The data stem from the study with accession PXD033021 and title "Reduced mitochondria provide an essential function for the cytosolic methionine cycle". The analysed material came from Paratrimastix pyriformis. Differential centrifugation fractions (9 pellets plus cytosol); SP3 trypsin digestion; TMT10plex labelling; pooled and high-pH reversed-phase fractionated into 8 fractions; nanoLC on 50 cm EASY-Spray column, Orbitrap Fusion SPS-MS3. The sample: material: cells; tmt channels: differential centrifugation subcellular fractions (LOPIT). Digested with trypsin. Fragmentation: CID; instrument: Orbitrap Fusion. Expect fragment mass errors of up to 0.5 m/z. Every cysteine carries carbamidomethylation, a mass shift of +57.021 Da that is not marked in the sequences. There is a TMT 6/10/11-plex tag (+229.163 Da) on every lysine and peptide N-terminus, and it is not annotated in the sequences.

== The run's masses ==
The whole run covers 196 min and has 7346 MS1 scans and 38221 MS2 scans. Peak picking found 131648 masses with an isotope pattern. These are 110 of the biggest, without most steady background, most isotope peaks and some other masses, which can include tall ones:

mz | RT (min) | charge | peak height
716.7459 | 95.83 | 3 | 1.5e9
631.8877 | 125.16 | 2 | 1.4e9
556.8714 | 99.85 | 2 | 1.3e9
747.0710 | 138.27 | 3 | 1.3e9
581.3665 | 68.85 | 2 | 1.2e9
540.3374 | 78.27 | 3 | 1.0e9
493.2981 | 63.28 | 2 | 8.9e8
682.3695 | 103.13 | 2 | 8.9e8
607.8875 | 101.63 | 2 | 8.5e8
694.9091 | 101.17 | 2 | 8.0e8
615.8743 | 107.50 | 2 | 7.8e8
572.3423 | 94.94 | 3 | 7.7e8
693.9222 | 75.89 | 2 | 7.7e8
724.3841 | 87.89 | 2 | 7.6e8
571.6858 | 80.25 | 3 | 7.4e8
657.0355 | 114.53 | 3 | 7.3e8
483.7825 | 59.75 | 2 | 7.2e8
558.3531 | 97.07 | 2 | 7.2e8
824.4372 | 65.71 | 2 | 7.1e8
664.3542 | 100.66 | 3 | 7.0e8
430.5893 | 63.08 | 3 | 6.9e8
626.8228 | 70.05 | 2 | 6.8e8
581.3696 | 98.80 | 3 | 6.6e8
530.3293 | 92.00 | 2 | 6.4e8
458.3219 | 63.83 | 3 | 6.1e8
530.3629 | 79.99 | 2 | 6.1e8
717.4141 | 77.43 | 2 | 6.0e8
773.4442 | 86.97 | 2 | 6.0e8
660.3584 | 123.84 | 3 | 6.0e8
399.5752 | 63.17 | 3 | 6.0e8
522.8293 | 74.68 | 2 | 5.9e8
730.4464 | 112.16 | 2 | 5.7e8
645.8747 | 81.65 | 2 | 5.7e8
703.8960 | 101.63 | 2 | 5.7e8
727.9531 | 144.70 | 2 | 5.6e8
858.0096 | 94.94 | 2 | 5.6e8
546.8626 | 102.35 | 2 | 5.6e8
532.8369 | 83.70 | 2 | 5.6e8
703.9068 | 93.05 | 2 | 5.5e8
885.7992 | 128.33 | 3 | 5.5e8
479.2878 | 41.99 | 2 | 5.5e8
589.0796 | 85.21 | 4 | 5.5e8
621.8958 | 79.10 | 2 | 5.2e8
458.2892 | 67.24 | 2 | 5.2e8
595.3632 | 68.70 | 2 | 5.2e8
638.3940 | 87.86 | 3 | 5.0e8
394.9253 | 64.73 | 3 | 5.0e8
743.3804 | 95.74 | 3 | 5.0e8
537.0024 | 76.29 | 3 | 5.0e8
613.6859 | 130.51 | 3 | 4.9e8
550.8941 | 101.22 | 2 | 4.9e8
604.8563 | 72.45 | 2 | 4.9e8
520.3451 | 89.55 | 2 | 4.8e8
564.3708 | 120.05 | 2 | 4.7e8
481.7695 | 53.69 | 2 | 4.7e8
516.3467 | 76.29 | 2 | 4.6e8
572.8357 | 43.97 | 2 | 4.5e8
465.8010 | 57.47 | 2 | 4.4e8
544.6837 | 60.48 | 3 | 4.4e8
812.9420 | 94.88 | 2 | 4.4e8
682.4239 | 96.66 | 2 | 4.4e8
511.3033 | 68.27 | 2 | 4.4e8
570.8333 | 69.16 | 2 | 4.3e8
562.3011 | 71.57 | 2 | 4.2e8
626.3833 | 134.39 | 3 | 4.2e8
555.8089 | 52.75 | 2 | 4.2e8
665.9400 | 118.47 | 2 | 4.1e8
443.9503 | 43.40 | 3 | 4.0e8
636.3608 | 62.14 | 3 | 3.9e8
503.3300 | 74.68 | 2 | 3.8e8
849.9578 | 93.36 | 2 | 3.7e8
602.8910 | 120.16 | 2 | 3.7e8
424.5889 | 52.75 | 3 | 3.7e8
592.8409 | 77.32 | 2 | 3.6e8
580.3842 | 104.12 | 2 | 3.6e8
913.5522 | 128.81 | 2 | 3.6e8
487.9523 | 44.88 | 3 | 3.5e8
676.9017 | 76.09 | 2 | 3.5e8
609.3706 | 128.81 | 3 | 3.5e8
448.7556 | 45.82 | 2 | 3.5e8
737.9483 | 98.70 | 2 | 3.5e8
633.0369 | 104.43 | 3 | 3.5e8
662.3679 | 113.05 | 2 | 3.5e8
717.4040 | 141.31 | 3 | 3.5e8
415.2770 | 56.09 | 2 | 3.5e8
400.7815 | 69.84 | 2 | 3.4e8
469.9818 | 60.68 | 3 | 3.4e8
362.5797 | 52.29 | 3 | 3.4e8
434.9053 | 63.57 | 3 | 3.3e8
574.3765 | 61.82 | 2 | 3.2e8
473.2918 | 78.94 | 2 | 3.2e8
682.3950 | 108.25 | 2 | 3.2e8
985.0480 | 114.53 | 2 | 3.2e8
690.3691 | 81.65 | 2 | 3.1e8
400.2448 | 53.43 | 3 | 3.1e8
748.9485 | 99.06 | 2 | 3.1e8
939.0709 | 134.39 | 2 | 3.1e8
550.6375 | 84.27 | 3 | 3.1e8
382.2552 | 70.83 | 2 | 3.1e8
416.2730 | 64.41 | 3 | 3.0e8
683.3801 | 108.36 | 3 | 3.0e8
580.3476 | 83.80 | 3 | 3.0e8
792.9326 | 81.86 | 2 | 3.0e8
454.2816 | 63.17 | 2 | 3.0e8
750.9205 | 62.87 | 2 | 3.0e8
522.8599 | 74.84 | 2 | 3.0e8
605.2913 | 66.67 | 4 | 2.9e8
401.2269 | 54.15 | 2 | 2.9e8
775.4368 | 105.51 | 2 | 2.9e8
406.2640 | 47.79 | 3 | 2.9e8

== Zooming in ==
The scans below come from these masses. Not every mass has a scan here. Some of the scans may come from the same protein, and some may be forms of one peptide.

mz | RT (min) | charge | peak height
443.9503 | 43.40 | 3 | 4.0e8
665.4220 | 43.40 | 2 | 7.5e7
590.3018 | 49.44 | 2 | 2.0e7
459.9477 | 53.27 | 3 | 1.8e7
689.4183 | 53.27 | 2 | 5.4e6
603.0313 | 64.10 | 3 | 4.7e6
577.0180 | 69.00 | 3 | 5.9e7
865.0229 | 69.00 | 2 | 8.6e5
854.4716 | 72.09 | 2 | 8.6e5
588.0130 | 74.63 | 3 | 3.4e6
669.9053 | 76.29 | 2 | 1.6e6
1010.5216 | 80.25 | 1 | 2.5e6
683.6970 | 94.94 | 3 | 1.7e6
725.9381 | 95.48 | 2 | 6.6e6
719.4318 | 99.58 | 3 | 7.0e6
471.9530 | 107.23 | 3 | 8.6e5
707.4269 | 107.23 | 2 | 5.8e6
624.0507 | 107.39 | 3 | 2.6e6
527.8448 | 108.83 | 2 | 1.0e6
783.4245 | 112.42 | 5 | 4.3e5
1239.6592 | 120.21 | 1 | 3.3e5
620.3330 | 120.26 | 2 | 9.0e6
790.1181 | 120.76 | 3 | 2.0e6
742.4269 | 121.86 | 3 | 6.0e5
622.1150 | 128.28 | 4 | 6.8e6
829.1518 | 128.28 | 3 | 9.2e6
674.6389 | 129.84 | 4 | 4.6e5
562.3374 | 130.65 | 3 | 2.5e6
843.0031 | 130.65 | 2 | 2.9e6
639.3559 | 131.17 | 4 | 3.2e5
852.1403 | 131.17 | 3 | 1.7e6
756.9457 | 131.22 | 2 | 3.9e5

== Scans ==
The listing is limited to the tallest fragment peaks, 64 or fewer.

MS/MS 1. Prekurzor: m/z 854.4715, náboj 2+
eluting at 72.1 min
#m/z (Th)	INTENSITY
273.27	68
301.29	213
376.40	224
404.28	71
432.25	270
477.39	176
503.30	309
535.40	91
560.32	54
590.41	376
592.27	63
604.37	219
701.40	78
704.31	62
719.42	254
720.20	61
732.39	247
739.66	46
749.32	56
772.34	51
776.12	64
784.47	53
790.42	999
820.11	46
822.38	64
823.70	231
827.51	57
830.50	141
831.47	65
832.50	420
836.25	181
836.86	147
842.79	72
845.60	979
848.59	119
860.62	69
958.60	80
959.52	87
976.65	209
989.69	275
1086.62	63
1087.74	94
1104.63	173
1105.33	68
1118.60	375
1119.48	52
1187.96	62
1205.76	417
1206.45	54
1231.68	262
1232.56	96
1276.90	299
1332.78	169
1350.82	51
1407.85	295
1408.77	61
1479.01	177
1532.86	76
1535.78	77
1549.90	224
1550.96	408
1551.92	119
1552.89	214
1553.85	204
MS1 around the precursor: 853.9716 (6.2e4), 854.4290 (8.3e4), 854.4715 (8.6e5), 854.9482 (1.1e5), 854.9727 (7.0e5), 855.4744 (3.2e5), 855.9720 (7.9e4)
Interpreted peaks: {"y_1": 376.40, "y_2": 477.39, "y_3": 590.41, "y_4": 719.42, "y_5": 848.59, "y_6": 976.65, "y_7": 1104.63, "y_8": 1205.76, "y_9": 1276.90, "y_10": 1407.85, "b_1": 301.29, "b_2": 432.25, "b_3": 503.30, "b_4": 604.37, "b_5": 732.39, "b_6": 860.62, "b_7": 989.69, "b_8": 1118.60, "b_9": 1231.68, "b_10": 1332.78, "y_4-H2O": 701.40, "y_5-H2O": 830.50, "y_6-H2O": 958.60, "y_6-NH3": 959.52, "y_7-H2O": 1086.62, "a_1": 273.27, "a_2": 404.28, "a_6": 832.50, "prec-H2O++": 845.60, "b_8 M+1": 1119.48, "b_9 M+1": 1232.56, "y_10 M+1": 1408.77}
Putative IDs:
1. AMATQQEELTK 99%

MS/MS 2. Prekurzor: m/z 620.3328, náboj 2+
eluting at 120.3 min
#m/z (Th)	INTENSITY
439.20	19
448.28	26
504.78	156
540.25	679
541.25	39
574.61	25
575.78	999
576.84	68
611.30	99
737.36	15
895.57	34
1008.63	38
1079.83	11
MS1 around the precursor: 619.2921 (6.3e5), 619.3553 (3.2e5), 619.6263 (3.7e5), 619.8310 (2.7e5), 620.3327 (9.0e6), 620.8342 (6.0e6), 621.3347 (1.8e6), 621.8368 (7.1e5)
Interpreted peaks: {"b_4": 737.36, "b_6": 895.57, "b_7": 1008.63, "b_8": 1079.83, "prec-H2O++": 611.30}
Putative IDs:
1. YALCSALAAA 90%

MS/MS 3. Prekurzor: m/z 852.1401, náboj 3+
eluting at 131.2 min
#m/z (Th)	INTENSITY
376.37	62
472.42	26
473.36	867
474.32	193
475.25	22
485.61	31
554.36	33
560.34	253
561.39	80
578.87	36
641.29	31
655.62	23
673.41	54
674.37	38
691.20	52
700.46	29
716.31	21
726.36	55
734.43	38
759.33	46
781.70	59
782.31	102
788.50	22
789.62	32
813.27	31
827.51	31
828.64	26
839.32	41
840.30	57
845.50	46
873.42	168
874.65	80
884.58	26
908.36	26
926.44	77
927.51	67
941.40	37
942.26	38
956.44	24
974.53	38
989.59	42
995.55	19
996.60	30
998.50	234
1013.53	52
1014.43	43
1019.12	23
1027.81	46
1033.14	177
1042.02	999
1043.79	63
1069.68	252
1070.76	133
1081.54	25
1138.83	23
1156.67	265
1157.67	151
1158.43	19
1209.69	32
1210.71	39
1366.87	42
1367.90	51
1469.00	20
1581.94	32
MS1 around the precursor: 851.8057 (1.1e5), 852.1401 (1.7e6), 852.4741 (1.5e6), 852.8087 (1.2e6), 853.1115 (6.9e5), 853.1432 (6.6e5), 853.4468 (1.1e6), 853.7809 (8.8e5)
Interpreted peaks: {"y_1": 376.37, "y_2": 473.36, "y_3": 560.34, "y_4": 673.41, "y_5": 788.50, "y_6": 845.50, "y_7": 974.53, "y_17++": 1013.53, "b_2": 472.42, "b_5": 759.33, "b_6": 873.42, "b_9": 1156.67, "b_11": 1366.87, "b_17++": 998.50, "y_6-H2O": 827.51, "b_13-H2O++": 782.31, "y_18++ or b_18++": 1042.02, "b_8 or y_8-H2O": 1069.68, "y_2 M+1": 474.32, "y_3 M+1": 561.39, "b_9 M+1": 1157.67}
Putative IDs:
1. ELGTENPVSPITLEGDLSPK 99%

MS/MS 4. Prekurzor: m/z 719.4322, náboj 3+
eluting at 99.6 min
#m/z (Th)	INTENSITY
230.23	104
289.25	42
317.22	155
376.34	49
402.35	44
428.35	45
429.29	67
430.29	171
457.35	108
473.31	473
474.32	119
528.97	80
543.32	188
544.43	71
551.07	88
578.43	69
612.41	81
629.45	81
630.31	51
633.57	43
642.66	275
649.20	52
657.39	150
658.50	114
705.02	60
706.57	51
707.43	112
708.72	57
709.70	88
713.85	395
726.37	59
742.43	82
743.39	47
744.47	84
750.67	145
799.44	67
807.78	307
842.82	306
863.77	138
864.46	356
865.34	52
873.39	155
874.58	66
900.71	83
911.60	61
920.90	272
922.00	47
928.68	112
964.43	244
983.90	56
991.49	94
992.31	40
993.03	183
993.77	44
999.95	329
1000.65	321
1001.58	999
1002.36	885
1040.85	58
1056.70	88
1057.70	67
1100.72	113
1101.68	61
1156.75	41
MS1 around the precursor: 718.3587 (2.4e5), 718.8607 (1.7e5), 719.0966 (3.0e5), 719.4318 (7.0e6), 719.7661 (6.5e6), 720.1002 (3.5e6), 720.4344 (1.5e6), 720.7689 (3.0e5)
Interpreted peaks: {"y_1": 376.34, "y_2": 473.31, "y_3": 629.45, "y_4": 742.43, "y_6": 928.68, "y_7": 1056.70, "y_7++": 528.97, "y_8++": 578.43, "y_9++": 642.66, "y_11++": 750.67, "y_12++": 807.78, "y_13++": 864.46, "y_14++": 920.90, "b_1": 317.22, "b_2": 430.29, "b_3": 543.32, "b_4": 657.39, "b_5": 744.47, "b_6": 873.39, "b_7": 1001.58, "b_8": 1100.72, "b_8++": 551.07, "b_13++": 842.82, "y_3-NH3": 612.41, "y_9-H2O++": 633.57, "b_5-H2O": 726.37, "a_1": 289.25, "a_2": 402.35, "y_2 M+1": 474.32, "b_3 M+1": 544.43, "y_4 M+1": 743.39, "b_6 M+1": 874.58, "y_7 M+1": 1057.70, "b_8 M+1": 1101.68}
Putative IDs:
1. SIINSEQVQSVLRPK 99%

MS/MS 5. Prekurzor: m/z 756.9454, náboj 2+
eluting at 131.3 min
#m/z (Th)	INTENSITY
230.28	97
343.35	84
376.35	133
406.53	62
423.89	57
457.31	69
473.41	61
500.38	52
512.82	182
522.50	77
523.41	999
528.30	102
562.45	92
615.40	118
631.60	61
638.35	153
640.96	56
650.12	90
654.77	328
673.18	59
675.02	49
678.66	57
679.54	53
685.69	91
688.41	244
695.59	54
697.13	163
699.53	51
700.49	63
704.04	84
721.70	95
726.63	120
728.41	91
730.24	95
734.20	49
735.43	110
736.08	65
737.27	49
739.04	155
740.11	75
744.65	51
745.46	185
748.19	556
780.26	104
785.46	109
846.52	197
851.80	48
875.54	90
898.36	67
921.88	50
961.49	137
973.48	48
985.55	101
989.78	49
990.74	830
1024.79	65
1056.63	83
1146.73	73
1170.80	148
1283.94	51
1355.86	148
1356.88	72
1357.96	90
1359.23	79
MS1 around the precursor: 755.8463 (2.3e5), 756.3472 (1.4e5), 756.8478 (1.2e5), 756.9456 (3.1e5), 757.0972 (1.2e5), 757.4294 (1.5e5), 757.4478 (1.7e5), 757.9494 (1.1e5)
Interpreted peaks: {"y_1": 376.35, "y_2": 523.41, "y_7++": 528.30, "y_8": 1170.80, "b_1": 343.35, "b_4": 685.69, "b_7": 990.74, "b_7-NH3": 973.48, "prec-H2O++": 748.19}
Putative IDs:
1. LDQVFGTFK 90%

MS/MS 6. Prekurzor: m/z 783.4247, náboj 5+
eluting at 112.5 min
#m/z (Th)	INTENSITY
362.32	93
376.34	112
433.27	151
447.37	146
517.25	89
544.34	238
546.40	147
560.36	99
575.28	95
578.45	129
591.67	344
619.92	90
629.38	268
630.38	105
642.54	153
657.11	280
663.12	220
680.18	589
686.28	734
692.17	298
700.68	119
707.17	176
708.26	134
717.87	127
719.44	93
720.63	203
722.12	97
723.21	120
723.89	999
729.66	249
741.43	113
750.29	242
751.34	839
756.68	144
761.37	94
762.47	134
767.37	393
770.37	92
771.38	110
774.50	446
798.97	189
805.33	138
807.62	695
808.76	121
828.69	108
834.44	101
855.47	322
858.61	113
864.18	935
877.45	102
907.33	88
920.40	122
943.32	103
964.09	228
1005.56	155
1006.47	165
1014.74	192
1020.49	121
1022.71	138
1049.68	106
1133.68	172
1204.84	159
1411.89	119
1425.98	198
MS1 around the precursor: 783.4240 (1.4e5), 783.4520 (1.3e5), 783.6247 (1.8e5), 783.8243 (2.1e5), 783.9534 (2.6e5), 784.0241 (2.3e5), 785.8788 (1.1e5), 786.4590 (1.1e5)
Interpreted peaks: {"y_1": 376.34, "y_3": 629.38, "y_8++": 578.45, "y_9++": 642.54, "y_10++": 707.17, "y_12++": 807.62, "y_13++": 864.18, "y_15++": 964.09, "y_16++": 1014.74, "b_5": 774.50, "b_17+++": 692.17, "b_19+++": 767.37, "b_23+++ or y_14++": 920.40, "y_3 M+1": 630.38}
Putative IDs:
1. AGYRPPVAM(+15.99)MHNSDITSIINSEQVQSVLRPK 45%
2. AGYRPPVAMM(+15.99)HNSDITSIINSEQVQSVLRPK 45%
The site of the modification is ambiguous.

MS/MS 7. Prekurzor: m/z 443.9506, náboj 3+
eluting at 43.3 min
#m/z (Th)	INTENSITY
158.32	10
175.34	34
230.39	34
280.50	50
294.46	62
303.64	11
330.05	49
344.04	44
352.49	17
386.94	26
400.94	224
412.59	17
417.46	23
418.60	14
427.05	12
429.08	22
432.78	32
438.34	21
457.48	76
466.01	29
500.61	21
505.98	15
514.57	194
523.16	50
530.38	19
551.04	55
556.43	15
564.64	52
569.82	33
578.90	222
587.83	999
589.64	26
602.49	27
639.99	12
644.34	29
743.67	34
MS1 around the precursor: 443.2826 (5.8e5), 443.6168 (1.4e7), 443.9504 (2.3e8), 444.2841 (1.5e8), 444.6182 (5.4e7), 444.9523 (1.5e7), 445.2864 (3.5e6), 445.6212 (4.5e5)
Interpreted peaks: {"y_1": 175.34, "y_3": 417.46, "y_6": 743.67, "b_1": 587.83, "b_1++": 294.46, "b_2++": 344.04, "b_3++": 400.94, "b_4++": 457.48, "b_5++": 514.57}
Putative IDs:
1. KVNINQR 99%

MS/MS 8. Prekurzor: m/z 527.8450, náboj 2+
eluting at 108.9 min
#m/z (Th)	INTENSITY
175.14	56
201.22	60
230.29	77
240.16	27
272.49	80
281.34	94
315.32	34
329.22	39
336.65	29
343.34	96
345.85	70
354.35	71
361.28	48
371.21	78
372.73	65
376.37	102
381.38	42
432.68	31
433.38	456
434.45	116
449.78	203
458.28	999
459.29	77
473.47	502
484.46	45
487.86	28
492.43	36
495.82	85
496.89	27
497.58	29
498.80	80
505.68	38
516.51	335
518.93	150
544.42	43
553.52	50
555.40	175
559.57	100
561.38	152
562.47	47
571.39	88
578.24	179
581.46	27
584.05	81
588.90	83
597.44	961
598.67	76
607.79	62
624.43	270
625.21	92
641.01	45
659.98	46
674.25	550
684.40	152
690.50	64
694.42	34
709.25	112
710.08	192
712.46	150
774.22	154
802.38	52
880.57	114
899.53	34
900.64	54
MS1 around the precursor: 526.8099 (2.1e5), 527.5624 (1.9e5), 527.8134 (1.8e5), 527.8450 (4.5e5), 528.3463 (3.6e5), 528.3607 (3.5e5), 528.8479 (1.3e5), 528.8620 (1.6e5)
Interpreted peaks: {"y_1": 175.14, "y_4": 484.46, "y_5": 597.44, "y_6": 712.46, "b_1": 343.34, "b_2": 458.28, "b_3": 571.39, "b_6": 880.57, "y_6-H2O": 694.42, "b_3-H2O": 553.52, "a_1": 315.32, "prec-H2O++": 518.93, "b_2 M+1": 459.29}
Putative IDs:
1. LDIPLVR 55%
2. LDILPVR 25%
3. something else 20%
The peaks leave doubt about the order of one residue pair.

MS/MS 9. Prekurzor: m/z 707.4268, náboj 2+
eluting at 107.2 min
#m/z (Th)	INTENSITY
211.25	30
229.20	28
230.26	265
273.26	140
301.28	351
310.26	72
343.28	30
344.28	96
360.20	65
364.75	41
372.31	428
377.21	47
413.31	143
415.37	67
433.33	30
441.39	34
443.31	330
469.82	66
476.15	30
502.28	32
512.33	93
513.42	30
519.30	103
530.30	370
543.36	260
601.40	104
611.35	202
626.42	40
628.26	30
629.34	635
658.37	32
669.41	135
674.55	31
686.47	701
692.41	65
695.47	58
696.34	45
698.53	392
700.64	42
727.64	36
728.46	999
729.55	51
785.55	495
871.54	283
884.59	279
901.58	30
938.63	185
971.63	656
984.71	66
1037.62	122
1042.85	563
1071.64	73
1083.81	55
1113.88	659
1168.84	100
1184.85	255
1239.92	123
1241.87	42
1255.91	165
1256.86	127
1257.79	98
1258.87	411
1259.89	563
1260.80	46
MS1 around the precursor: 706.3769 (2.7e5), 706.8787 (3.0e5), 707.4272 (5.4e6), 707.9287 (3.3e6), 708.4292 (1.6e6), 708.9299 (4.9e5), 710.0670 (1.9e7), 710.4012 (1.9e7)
Interpreted peaks: {"y_3": 377.21, "y_6": 686.47, "y_7": 785.55, "y_8": 884.59, "y_9": 971.63, "y_10": 1042.85, "y_11": 1113.88, "b_1": 301.28, "b_2": 372.31, "b_3": 443.31, "b_4": 530.30, "b_5": 629.34, "b_6": 728.46, "b_8": 938.63, "b_9": 1037.62, "b_10": 1168.84, "b_11": 1239.92, "y_2-NH3": 229.20, "y_3-NH3": 360.20, "y_6-NH3": 669.41, "b_4-H2O": 512.33, "b_5-H2O": 611.35, "a_1": 273.26, "a_2": 344.28, "a_3": 415.37, "a_5": 601.40, "prec-H2O++": 698.53, "b_4-H2O M+1": 513.42, "b_6 M+1": 729.55}
Putative IDs:
1. AAASVVPLVMAR 99%

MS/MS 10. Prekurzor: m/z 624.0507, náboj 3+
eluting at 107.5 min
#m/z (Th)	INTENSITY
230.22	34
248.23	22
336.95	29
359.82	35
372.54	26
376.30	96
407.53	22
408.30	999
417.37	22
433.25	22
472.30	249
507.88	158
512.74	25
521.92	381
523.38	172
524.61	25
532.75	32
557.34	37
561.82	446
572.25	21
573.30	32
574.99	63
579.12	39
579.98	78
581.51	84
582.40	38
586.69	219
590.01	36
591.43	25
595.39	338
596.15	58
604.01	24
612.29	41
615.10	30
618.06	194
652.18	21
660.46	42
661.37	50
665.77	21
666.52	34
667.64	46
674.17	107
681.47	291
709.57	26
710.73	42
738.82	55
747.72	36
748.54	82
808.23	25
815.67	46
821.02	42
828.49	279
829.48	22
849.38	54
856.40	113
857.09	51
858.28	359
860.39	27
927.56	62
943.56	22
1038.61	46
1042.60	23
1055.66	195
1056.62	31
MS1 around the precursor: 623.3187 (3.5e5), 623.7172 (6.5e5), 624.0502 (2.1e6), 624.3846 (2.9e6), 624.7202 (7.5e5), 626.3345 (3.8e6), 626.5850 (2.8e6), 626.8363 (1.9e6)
Compared with scan 5, this peptide measures about 357.25 Da heavier. Recurring here: that scan's y_1 and y_2. Moved by the same mass: scan 5's b_4 to 1042.60 (b_5 here).
Interpreted peaks: {"y_1": 376.30, "y_2": 523.38, "y_4": 681.47, "y_5": 828.49, "y_6": 927.56, "y_7": 1055.66, "b_3": 815.67, "b_3++": 408.30, "b_4": 943.56, "b_4++": 472.30, "b_5": 1042.60, "b_5++": 521.92, "b_6++": 595.39, "y_7-NH3": 1038.61, "b_6-H2O++ or b_6-NH3++": 586.69, "prec-H2O+++": 618.06, "y_5 M+1": 829.48, "y_7 M+1": 1056.62}
Putative IDs:
1. KLDQVFGTFK 99%

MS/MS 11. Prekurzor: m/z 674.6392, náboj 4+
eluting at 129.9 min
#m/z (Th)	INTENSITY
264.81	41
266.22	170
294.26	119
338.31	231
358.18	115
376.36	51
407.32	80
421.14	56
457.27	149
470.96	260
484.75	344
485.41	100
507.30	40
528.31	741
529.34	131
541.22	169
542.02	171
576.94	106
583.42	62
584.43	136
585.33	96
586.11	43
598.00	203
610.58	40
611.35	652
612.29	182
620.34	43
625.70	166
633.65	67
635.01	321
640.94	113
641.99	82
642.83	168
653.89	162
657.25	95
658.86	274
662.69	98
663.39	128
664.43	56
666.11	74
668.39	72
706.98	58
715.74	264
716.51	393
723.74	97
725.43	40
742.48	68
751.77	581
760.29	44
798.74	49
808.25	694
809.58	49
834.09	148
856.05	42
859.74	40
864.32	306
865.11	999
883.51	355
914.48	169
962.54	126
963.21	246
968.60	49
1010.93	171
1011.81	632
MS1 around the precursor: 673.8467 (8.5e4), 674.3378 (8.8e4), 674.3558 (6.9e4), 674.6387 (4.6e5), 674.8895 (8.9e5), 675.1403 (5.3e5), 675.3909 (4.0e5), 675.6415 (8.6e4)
Interpreted peaks: {"y_13++": 751.77, "y_14++": 808.25, "y_15++": 864.32, "y_15+++": 576.94, "y_17++": 962.54, "y_19+++": 723.74, "b_1": 358.18, "b_2": 457.27, "b_3": 528.31, "b_7": 968.60, "y_12-H2O++": 706.98, "y_13-H2O++": 742.48, "b_4++ or y_3-H2O": 338.31, "b_7++ or y_8++": 484.75, "b_3 M+1": 529.34}
Putative IDs:
1. QVAM(+15.99)PPVLLAPIRPDIVHFVHT 98%

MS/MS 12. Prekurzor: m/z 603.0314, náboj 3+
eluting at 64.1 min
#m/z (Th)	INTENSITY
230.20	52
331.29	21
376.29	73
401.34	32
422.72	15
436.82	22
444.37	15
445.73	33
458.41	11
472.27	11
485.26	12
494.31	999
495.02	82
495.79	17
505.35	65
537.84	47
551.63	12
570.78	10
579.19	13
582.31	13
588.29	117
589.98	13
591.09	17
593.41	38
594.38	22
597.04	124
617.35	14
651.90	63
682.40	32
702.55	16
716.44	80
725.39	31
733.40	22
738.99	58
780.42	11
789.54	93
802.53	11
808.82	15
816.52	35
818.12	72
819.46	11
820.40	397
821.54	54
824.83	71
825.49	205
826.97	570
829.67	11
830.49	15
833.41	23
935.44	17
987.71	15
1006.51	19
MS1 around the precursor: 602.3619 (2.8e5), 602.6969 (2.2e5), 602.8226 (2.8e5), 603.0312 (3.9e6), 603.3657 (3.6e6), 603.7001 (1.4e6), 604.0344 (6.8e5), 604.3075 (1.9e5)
Interpreted peaks: {"y_1": 376.29, "y_2": 505.35, "y_4": 733.40, "y_5": 820.40, "y_8++": 682.40, "y_9++": 738.99, "b_1": 331.29, "b_3++": 401.34, "b_4++": 436.82, "b_5++": 494.31, "b_6++": 537.84, "b_8++": 651.90, "b_7-H2O++": 593.41, "prec-H2O+++": 597.04, "y_5 M+1": 821.54}
Putative IDs:
1. TLKADSEVEK 99%

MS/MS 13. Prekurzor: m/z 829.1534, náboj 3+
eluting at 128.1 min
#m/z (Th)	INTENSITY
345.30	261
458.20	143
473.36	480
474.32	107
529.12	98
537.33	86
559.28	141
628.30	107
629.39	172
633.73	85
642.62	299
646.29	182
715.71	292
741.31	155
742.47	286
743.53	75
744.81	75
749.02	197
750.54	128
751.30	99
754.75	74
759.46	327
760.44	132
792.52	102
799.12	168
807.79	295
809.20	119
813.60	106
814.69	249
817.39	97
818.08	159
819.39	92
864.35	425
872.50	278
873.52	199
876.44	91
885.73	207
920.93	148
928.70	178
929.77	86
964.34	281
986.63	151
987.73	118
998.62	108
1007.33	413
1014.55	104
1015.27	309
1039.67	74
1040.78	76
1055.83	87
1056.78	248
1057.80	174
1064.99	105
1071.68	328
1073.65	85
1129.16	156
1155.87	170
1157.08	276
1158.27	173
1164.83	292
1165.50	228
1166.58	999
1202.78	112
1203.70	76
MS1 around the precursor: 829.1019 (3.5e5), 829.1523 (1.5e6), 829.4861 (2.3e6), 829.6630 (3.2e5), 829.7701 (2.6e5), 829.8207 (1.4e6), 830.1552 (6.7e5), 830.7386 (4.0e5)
Against scan 4, this peptide measures about 329.16 Da heavier. Recurring here: scan 4's y_3, y_4, y_6, y_7, y_9++, y_11++, y_12++ and y_13++. Moved by the same mass: scan 4's b_1 to 646.29 (b_4 here), b_2 to 759.46 (b_5 here), b_4 to 986.63 (b_7 here), b_5 to 1073.65 (b_8 here), b_6 to 1202.78 (b_9 here).
Interpreted peaks: {"y_2": 473.36, "y_3": 629.39, "y_4": 742.47, "y_6": 928.70, "y_7": 1056.78, "y_8": 1155.87, "y_9++": 642.62, "y_11++": 750.54, "y_12++": 807.79, "y_13++": 864.35, "y_15++": 964.34, "y_16++": 1014.55, "b_1": 345.30, "b_2": 458.20, "b_3": 559.28, "b_4": 646.29, "b_5": 759.46, "b_7": 986.63, "b_8": 1073.65, "b_9": 1202.78, "b_11++": 715.71, "b_16++": 1007.33, "b_17++": 1055.83, "y_7-NH3": 1039.67, "b_4-H2O": 628.30, "b_6 or b_14++": 872.50, "y_2 M+1": 474.32, "y_4 M+1": 743.53, "b_5 M+1": 760.44, "y_6 M+1": 929.77, "b_7 M+1": 987.73, "y_7 M+1": 1057.80, "b_9 M+1": 1203.70}
Putative IDs:
1. DITSIINSEQVQSVLRPK 99%

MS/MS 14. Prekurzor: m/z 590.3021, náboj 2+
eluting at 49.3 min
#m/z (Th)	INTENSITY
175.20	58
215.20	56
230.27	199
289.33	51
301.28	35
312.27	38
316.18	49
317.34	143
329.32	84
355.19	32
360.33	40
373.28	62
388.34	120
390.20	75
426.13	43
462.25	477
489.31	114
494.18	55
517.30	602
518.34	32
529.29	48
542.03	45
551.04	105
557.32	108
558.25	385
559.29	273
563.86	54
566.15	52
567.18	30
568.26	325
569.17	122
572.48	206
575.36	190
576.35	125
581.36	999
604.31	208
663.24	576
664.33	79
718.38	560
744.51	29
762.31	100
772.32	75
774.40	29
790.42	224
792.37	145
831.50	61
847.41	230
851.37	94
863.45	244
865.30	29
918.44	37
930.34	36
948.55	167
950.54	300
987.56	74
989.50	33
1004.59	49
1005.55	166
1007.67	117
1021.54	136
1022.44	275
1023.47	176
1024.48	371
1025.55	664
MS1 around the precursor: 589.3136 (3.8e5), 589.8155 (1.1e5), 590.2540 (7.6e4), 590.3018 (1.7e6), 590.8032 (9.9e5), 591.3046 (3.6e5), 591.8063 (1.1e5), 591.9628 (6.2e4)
Interpreted peaks: {"y_1": 175.20, "y_4": 390.20, "y_5": 576.35, "y_6": 663.24, "y_7": 792.37, "y_8": 863.45, "b_1": 317.34, "b_2": 388.34, "b_3": 517.30, "b_4": 604.31, "b_5": 790.42, "b_6": 847.41, "b_7": 948.55, "b_8": 1005.55, "y_2-NH3": 215.20, "y_3-NH3": 316.18, "y_4-NH3": 373.28, "y_7-H2O": 774.40, "b_5-H2O": 772.32, "b_8-H2O": 987.56, "a_1": 289.33, "a_2": 360.33, "a_3": 489.31, "prec-H2O++": 581.36, "b_3 M+1": 518.34, "y_6 M+1": 664.33}
Putative IDs:
1. SAESWGTGR 99%

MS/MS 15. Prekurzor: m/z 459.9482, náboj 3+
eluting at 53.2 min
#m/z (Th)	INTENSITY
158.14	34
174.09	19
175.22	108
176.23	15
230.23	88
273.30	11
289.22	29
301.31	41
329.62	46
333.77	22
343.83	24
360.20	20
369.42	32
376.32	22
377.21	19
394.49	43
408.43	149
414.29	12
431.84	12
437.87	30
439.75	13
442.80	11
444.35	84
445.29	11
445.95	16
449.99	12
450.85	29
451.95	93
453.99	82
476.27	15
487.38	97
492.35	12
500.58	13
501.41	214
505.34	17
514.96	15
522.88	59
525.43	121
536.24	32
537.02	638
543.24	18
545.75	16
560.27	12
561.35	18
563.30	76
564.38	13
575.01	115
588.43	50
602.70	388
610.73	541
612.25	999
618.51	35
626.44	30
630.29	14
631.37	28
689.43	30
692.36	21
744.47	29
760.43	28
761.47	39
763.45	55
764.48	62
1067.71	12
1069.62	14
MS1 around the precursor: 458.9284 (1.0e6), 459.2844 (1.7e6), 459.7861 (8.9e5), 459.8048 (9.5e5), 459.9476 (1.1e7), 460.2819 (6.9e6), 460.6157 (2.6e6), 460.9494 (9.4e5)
Interpreted peaks: {"y_1": 175.22, "y_5": 563.30, "y_6": 692.36, "y_7++": 525.43, "b_2++": 343.83, "b_3++": 408.43, "b_4++": 451.95, "b_5++": 501.41, "b_6++": 537.02, "b_7++": 602.70, "y_1-NH3": 158.14, "y_2-NH3": 289.22, "y_3-NH3": 360.20, "a_1": 301.31, "prec-H2O+++": 453.99, "y_5 M+1": 564.38}
Putative IDs:
1. VKESVAMR 99%

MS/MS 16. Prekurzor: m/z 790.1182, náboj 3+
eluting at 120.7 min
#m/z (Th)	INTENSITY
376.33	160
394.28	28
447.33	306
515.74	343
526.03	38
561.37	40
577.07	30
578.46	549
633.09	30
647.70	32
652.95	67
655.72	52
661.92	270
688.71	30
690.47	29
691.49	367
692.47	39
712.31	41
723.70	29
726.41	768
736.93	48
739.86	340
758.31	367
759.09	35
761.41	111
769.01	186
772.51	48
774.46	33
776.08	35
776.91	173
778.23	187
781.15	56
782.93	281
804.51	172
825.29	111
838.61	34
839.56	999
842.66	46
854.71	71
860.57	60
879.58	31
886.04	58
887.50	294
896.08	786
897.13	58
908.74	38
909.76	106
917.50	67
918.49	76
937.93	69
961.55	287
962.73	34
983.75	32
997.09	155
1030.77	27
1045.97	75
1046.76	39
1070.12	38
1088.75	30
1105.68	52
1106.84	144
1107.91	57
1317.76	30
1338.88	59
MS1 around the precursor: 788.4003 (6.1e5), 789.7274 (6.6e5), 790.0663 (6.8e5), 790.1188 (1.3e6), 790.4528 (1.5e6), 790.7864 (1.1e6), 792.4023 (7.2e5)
Interpreted peaks: {"y_1": 376.33, "y_2": 447.33, "y_3": 578.46, "y_4": 691.49, "y_5": 804.51, "y_9": 1338.88, "b_5": 1030.77, "b_5++": 515.74, "b_7++": 661.92, "b_8++": 726.41, "b_10++": 839.56, "b_11++": 896.08, "b_12++": 961.55, "b_13++": 997.09, "y_3-NH3": 561.37, "y_4 M+1": 692.47}
Putative IDs:
1. AKEQDYEELLLMAK 99%

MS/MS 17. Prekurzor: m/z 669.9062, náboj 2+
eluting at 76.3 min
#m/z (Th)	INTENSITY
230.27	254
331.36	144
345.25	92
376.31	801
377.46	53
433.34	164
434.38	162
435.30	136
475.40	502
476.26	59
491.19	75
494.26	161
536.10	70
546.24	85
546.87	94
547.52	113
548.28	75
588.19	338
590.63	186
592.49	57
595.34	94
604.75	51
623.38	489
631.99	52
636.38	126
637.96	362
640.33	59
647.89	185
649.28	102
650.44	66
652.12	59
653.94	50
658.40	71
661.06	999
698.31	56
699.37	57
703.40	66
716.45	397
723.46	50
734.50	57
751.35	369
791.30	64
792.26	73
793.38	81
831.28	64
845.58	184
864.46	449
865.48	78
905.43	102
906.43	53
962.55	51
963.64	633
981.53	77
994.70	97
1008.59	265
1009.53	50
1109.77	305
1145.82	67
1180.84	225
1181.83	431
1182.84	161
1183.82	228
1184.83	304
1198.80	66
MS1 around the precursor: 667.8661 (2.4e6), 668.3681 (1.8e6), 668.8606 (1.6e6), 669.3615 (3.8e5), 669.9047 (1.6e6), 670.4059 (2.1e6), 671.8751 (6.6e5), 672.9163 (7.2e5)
Interpreted peaks: {"y_1": 376.31, "y_2": 475.40, "y_4": 716.45, "y_5": 845.58, "y_6": 1008.59, "b_1": 331.36, "b_2": 494.26, "b_3": 623.38, "b_4": 751.35, "b_5": 864.46, "b_6": 963.64, "b_4-NH3": 734.50, "a_3": 595.34, "a_4": 723.46, "prec-H2O++": 661.06, "y_1 M+1": 377.46, "b_5 M+1": 865.48, "y_6 M+1": 1009.53}
Putative IDs:
1. TYEQIVK 99%

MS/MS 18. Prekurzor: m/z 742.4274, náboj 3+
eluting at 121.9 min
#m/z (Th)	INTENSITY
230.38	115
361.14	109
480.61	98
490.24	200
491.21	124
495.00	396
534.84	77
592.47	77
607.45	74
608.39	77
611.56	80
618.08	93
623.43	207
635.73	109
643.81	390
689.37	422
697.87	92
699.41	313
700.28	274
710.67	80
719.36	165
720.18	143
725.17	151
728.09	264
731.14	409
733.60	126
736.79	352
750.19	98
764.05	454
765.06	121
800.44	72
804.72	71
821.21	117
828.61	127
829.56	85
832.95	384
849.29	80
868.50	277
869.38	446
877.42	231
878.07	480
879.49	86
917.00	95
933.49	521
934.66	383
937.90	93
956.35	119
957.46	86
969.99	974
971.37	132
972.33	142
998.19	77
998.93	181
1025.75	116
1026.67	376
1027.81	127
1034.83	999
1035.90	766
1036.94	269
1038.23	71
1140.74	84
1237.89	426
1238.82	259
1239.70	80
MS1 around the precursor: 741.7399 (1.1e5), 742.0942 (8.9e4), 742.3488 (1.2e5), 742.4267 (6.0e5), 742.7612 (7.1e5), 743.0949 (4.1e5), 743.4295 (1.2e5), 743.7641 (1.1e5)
Interpreted peaks: {"y_6": 699.41, "y_7": 828.61, "y_8": 956.35, "y_10": 1140.74, "y_11": 1237.89, "y_12++": 697.87, "y_14++": 804.72, "y_15++": 832.95, "y_17++": 933.49, "b_1": 361.14, "b_2": 490.24, "b_5": 719.36, "b_7++": 495.00, "b_10++": 635.73, "b_12++": 764.05, "b_14++": 877.42, "b_16++": 969.99, "y_16++ or b_14-H2O++": 868.50, "prec-H2O+++": 736.79, "y_7 M+1": 829.56, "y_8 M+1": 957.46, "y_11 M+1": 1238.82}
Putative IDs:
1. MEAGTLRPALQELNLAIR 99%

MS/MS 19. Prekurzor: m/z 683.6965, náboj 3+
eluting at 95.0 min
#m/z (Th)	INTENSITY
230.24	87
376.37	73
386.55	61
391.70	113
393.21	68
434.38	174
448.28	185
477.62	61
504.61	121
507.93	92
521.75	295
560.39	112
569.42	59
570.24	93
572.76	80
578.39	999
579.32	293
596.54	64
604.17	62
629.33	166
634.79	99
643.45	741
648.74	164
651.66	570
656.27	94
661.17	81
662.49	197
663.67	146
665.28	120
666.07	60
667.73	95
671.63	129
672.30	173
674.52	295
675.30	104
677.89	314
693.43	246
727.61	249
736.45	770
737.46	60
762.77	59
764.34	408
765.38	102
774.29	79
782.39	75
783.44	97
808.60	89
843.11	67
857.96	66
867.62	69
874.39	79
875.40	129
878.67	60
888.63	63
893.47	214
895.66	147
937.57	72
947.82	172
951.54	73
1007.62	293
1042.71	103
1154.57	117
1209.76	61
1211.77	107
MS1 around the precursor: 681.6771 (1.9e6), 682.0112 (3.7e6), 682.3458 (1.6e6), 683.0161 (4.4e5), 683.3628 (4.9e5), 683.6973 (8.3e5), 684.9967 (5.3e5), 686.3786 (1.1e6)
Interpreted peaks: {"y_3": 434.38, "y_5": 578.39, "y_6": 693.43, "y_7": 764.34, "y_8": 893.47, "y_9": 1007.62, "y_9++": 504.61, "y_10": 1154.57, "b_3": 596.54, "b_6": 895.66, "b_7": 1042.71, "b_9++": 643.45, "b_11++": 736.45, "b_13++": 808.60, "b_14++": 888.63, "y_5-H2O": 560.39, "b_6-NH3": 878.67, "y_13++ or b_11-H2O++": 727.61, "y_5 M+1": 579.32, "y_7 M+1": 765.38}
Putative IDs:
1. RPLVSIFNEADGSCVR 99%

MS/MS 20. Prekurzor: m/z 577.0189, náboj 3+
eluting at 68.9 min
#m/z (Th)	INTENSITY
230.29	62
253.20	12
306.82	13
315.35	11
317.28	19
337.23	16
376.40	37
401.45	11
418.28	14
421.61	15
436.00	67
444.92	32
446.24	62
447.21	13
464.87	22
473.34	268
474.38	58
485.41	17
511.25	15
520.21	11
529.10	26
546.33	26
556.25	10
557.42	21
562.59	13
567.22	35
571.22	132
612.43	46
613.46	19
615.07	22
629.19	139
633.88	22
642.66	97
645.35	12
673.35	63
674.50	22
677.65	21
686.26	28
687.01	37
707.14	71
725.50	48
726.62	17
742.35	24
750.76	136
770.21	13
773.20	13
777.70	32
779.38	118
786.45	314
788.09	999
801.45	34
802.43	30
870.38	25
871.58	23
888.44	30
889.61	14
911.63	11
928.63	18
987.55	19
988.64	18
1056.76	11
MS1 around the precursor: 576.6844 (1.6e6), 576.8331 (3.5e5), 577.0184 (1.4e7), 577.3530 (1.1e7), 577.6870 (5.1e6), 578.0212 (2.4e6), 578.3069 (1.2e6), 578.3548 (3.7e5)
Relative to scan 4, this peptide measures about 427.24 Da lighter. Shared peaks include that scan's y_1, y_2, y_6, y_7++ and y_9++. Moved by the same mass, divided by the ion's charge: that scan's b_6 to 446.24 (b_2 here), b_8 to 673.35 (b_4 here), b_13++ to 629.19 (b_9++ here), y_14++ to 707.14 (y_10++ here).
Interpreted peaks: {"y_1": 376.40, "y_2": 473.34, "y_6": 928.63, "y_6++": 464.87, "y_7++": 529.10, "y_9++": 642.66, "y_10++": 707.14, "b_2": 446.24, "b_4": 673.35, "b_5": 801.45, "b_6": 888.44, "b_6++": 444.92, "b_7": 987.55, "b_9++": 629.19, "y_3-NH3": 612.43, "y_4-NH3": 725.50, "a_3": 546.33, "prec-H2O+++": 571.22, "b_2 M+1": 447.21, "y_2 M+1": 474.38, "y_3-NH3 M+1": 613.46, "b_4 M+1": 674.50, "y_4-NH3 M+1": 726.62, "b_6 M+1": 889.61}
Putative IDs:
1. SEQVQSVLRPK 99%

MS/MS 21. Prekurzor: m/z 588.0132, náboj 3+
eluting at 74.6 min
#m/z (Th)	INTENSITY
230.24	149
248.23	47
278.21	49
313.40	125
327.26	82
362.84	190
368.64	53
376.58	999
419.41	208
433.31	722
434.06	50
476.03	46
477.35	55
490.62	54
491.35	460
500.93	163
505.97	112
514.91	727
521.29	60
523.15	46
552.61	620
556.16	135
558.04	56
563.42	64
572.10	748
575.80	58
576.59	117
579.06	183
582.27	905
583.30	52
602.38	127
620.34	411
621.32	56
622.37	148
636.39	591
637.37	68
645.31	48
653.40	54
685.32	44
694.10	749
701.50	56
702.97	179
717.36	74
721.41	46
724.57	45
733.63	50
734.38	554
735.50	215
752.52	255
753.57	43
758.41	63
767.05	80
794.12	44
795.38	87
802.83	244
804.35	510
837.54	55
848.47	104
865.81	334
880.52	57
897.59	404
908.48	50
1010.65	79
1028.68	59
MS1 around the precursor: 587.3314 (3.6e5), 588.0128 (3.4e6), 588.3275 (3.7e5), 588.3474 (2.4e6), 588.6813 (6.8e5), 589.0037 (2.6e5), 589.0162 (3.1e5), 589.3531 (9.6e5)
Interpreted peaks: {"y_2": 491.35, "y_3": 620.34, "y_4": 734.38, "y_5": 897.59, "b_4": 653.40, "b_4++": 327.26, "b_5": 752.52, "b_6": 865.81, "b_6++": 433.31, "b_7": 1028.68, "b_7++": 514.91, "b_8++": 572.10, "b_9++": 636.39, "b_10++": 694.10, "y_3-H2O": 602.38, "y_4-NH3": 717.36, "y_1 or b_5++": 376.58, "y_6++ or b_7-H2O++": 505.97, "prec-H2O+++": 582.27, "y_3 M+1": 621.32, "y_4 M+1": 735.50, "b_5 M+1": 753.57}
Putative IDs:
1. RGPLVIYNEDK 99%

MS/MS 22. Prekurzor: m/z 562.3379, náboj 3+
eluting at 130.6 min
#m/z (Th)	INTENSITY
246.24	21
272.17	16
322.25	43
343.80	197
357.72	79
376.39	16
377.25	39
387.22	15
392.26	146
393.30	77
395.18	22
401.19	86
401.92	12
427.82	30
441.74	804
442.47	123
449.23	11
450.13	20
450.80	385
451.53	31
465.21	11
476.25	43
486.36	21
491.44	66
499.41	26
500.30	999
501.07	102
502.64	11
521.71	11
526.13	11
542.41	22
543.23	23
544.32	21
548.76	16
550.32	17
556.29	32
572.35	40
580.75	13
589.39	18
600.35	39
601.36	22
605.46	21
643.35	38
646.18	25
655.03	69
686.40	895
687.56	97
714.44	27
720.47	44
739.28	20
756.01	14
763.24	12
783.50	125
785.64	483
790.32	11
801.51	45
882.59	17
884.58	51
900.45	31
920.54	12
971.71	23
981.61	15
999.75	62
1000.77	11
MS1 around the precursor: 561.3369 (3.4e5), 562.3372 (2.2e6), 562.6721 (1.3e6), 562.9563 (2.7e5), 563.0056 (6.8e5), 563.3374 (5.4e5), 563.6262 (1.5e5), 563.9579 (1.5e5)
Against scan 9, this peptide measures about 271.15 Da heavier. The peaks in common include scan 9's y_3, y_6, y_7 and y_8. Shifted by that mass: that scan's b_2 to 643.35 (b_5 here), b_3 to 714.44 (b_6 here), b_4 to 801.51 (b_7 here), b_5 to 900.45 (b_8 here), b_6 to 999.75 (b_9 here).
Interpreted peaks: {"y_2": 246.24, "y_3": 377.25, "y_4": 476.25, "y_6": 686.40, "y_6++": 343.80, "y_7": 785.64, "y_8": 884.58, "y_9++": 486.36, "b_5": 643.35, "b_6": 714.44, "b_7": 801.51, "b_7++": 401.19, "b_8": 900.45, "b_8++": 450.80, "b_9": 999.75, "b_9++": 500.30, "b_11++": 605.46, "b_12++": 655.03, "b_13++": 720.47, "b_7-H2O": 783.50, "b_7-H2O++": 392.26, "b_8-H2O++": 441.74, "y_6 M+1": 687.56, "b_9 M+1": 1000.77}
Putative IDs:
1. SALAAASVVPLVMAR 99%

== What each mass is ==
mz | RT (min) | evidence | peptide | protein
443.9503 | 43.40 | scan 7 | KVNINQR | 60S ribosomal protein L4-B (A0ABQ8UQ40)
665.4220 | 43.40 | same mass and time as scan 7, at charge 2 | KVNINQR | 60S ribosomal protein L4-B (A0ABQ8UQ40)
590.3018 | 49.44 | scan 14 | SAESWGTGR | 60S ribosomal protein L4-B (A0ABQ8UQ40)
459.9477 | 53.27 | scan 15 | VKESVAMR | 60S ribosomal protein L4-B (A0ABQ8UQ40)
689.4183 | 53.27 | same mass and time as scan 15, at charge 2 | VKESVAMR | 60S ribosomal protein L4-B (A0ABQ8UQ40)
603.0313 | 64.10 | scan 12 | TLKADSEVEK | 60S ribosomal protein L4-B (A0ABQ8UQ40)
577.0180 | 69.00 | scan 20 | SEQVQSVLRPK | 60S ribosomal protein L4-B (A0ABQ8UQ40)
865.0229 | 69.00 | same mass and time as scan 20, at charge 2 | SEQVQSVLRPK | 60S ribosomal protein L4-B (A0ABQ8UQ40)
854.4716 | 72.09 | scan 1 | AMATQQEELTK | ODAD1 central coiled coil region domain-containing protein (A0ABQ8UTX8)
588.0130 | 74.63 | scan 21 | RGPLVIYNEDK | 60S ribosomal protein L4-B (A0ABQ8UQ40)
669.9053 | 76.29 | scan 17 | TYEQIVK | ODAD1 central coiled coil region domain-containing protein (A0ABQ8UTX8)
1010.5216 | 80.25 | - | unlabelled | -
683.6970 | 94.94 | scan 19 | RPLVSIFNEADGSCVR | 60S ribosomal protein L4-B (A0ABQ8UQ40)
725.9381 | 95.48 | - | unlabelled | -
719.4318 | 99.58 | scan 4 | SIINSEQVQSVLRPK | 60S ribosomal protein L4-B (A0ABQ8UQ40)
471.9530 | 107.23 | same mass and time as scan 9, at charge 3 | AAASVVPLVMAR | 60S ribosomal protein L4-B (A0ABQ8UQ40)
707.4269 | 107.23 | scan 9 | AAASVVPLVMAR | 60S ribosomal protein L4-B (A0ABQ8UQ40)
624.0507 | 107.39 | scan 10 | KLDQVFGTFK | 60S ribosomal protein L4-B (A0ABQ8UQ40)
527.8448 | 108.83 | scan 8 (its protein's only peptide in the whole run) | LDIPLVR (uncertain) | Uncharacterized protein (A0ABQ8UUM9), if the peptide is right (rests on one peptide)
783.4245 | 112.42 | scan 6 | AGYRPPVAM(+15.99)MHNSDITSIINSEQVQSVLRPK (site uncertain) | 60S ribosomal protein L4-B (A0ABQ8UQ40)
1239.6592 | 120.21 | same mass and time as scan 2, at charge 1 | YALCSALAAA | 60S ribosomal protein L4-B (A0ABQ8UQ40)
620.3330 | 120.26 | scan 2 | YALCSALAAA | 60S ribosomal protein L4-B (A0ABQ8UQ40)
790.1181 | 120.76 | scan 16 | AKEQDYEELLLMAK | ODAD1 central coiled coil region domain-containing protein (A0ABQ8UTX8)
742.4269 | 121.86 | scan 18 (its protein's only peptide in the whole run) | MEAGTLRPALQELNLAIR | Uncharacterized protein (A0ABQ8UW69) (rests on one peptide)
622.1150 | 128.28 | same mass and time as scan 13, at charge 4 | DITSIINSEQVQSVLRPK | 60S ribosomal protein L4-B (A0ABQ8UQ40)
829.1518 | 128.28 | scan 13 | DITSIINSEQVQSVLRPK | 60S ribosomal protein L4-B (A0ABQ8UQ40)
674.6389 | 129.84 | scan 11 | QVAM(+15.99)PPVLLAPIRPDIVHFVHT | 60S ribosomal protein L4-B (A0ABQ8UQ40)
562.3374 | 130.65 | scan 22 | SALAAASVVPLVMAR | 60S ribosomal protein L4-B (A0ABQ8UQ40)
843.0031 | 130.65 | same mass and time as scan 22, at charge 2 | SALAAASVVPLVMAR | 60S ribosomal protein L4-B (A0ABQ8UQ40)
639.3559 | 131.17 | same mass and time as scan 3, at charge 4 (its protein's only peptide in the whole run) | ELGTENPVSPITLEGDLSPK | Microtubule-associated protein (A0ABQ8UH79) (rests on one peptide)
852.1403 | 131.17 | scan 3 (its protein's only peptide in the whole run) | ELGTENPVSPITLEGDLSPK | Microtubule-associated protein (A0ABQ8UH79) (rests on one peptide)
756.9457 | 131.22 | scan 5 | LDQVFGTFK | 60S ribosomal protein L4-B (A0ABQ8UQ40)

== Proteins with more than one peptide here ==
- Scans 1, 16 and 17: 3 peptides of ODAD1 central coiled coil region domain-containing protein (PAPYR_2210, A0ABQ8UTX8). These scans cover residues 184-190, 224-237 and 273-283 of its 645 residues.
- Scans 2, 4, 5, 6, 7, 9, 10, 11, 12, 13, 14, 15, 19, 20, 21 and 22: 16 peptides of 60S ribosomal protein L4-B (PAPYR_3199, A0ABQ8UQ40). These scans cover residues 591-628, 649-657, 700-706, 708-726, 759-776, 791-801, 845-854 and 861-891 of its 936 residues.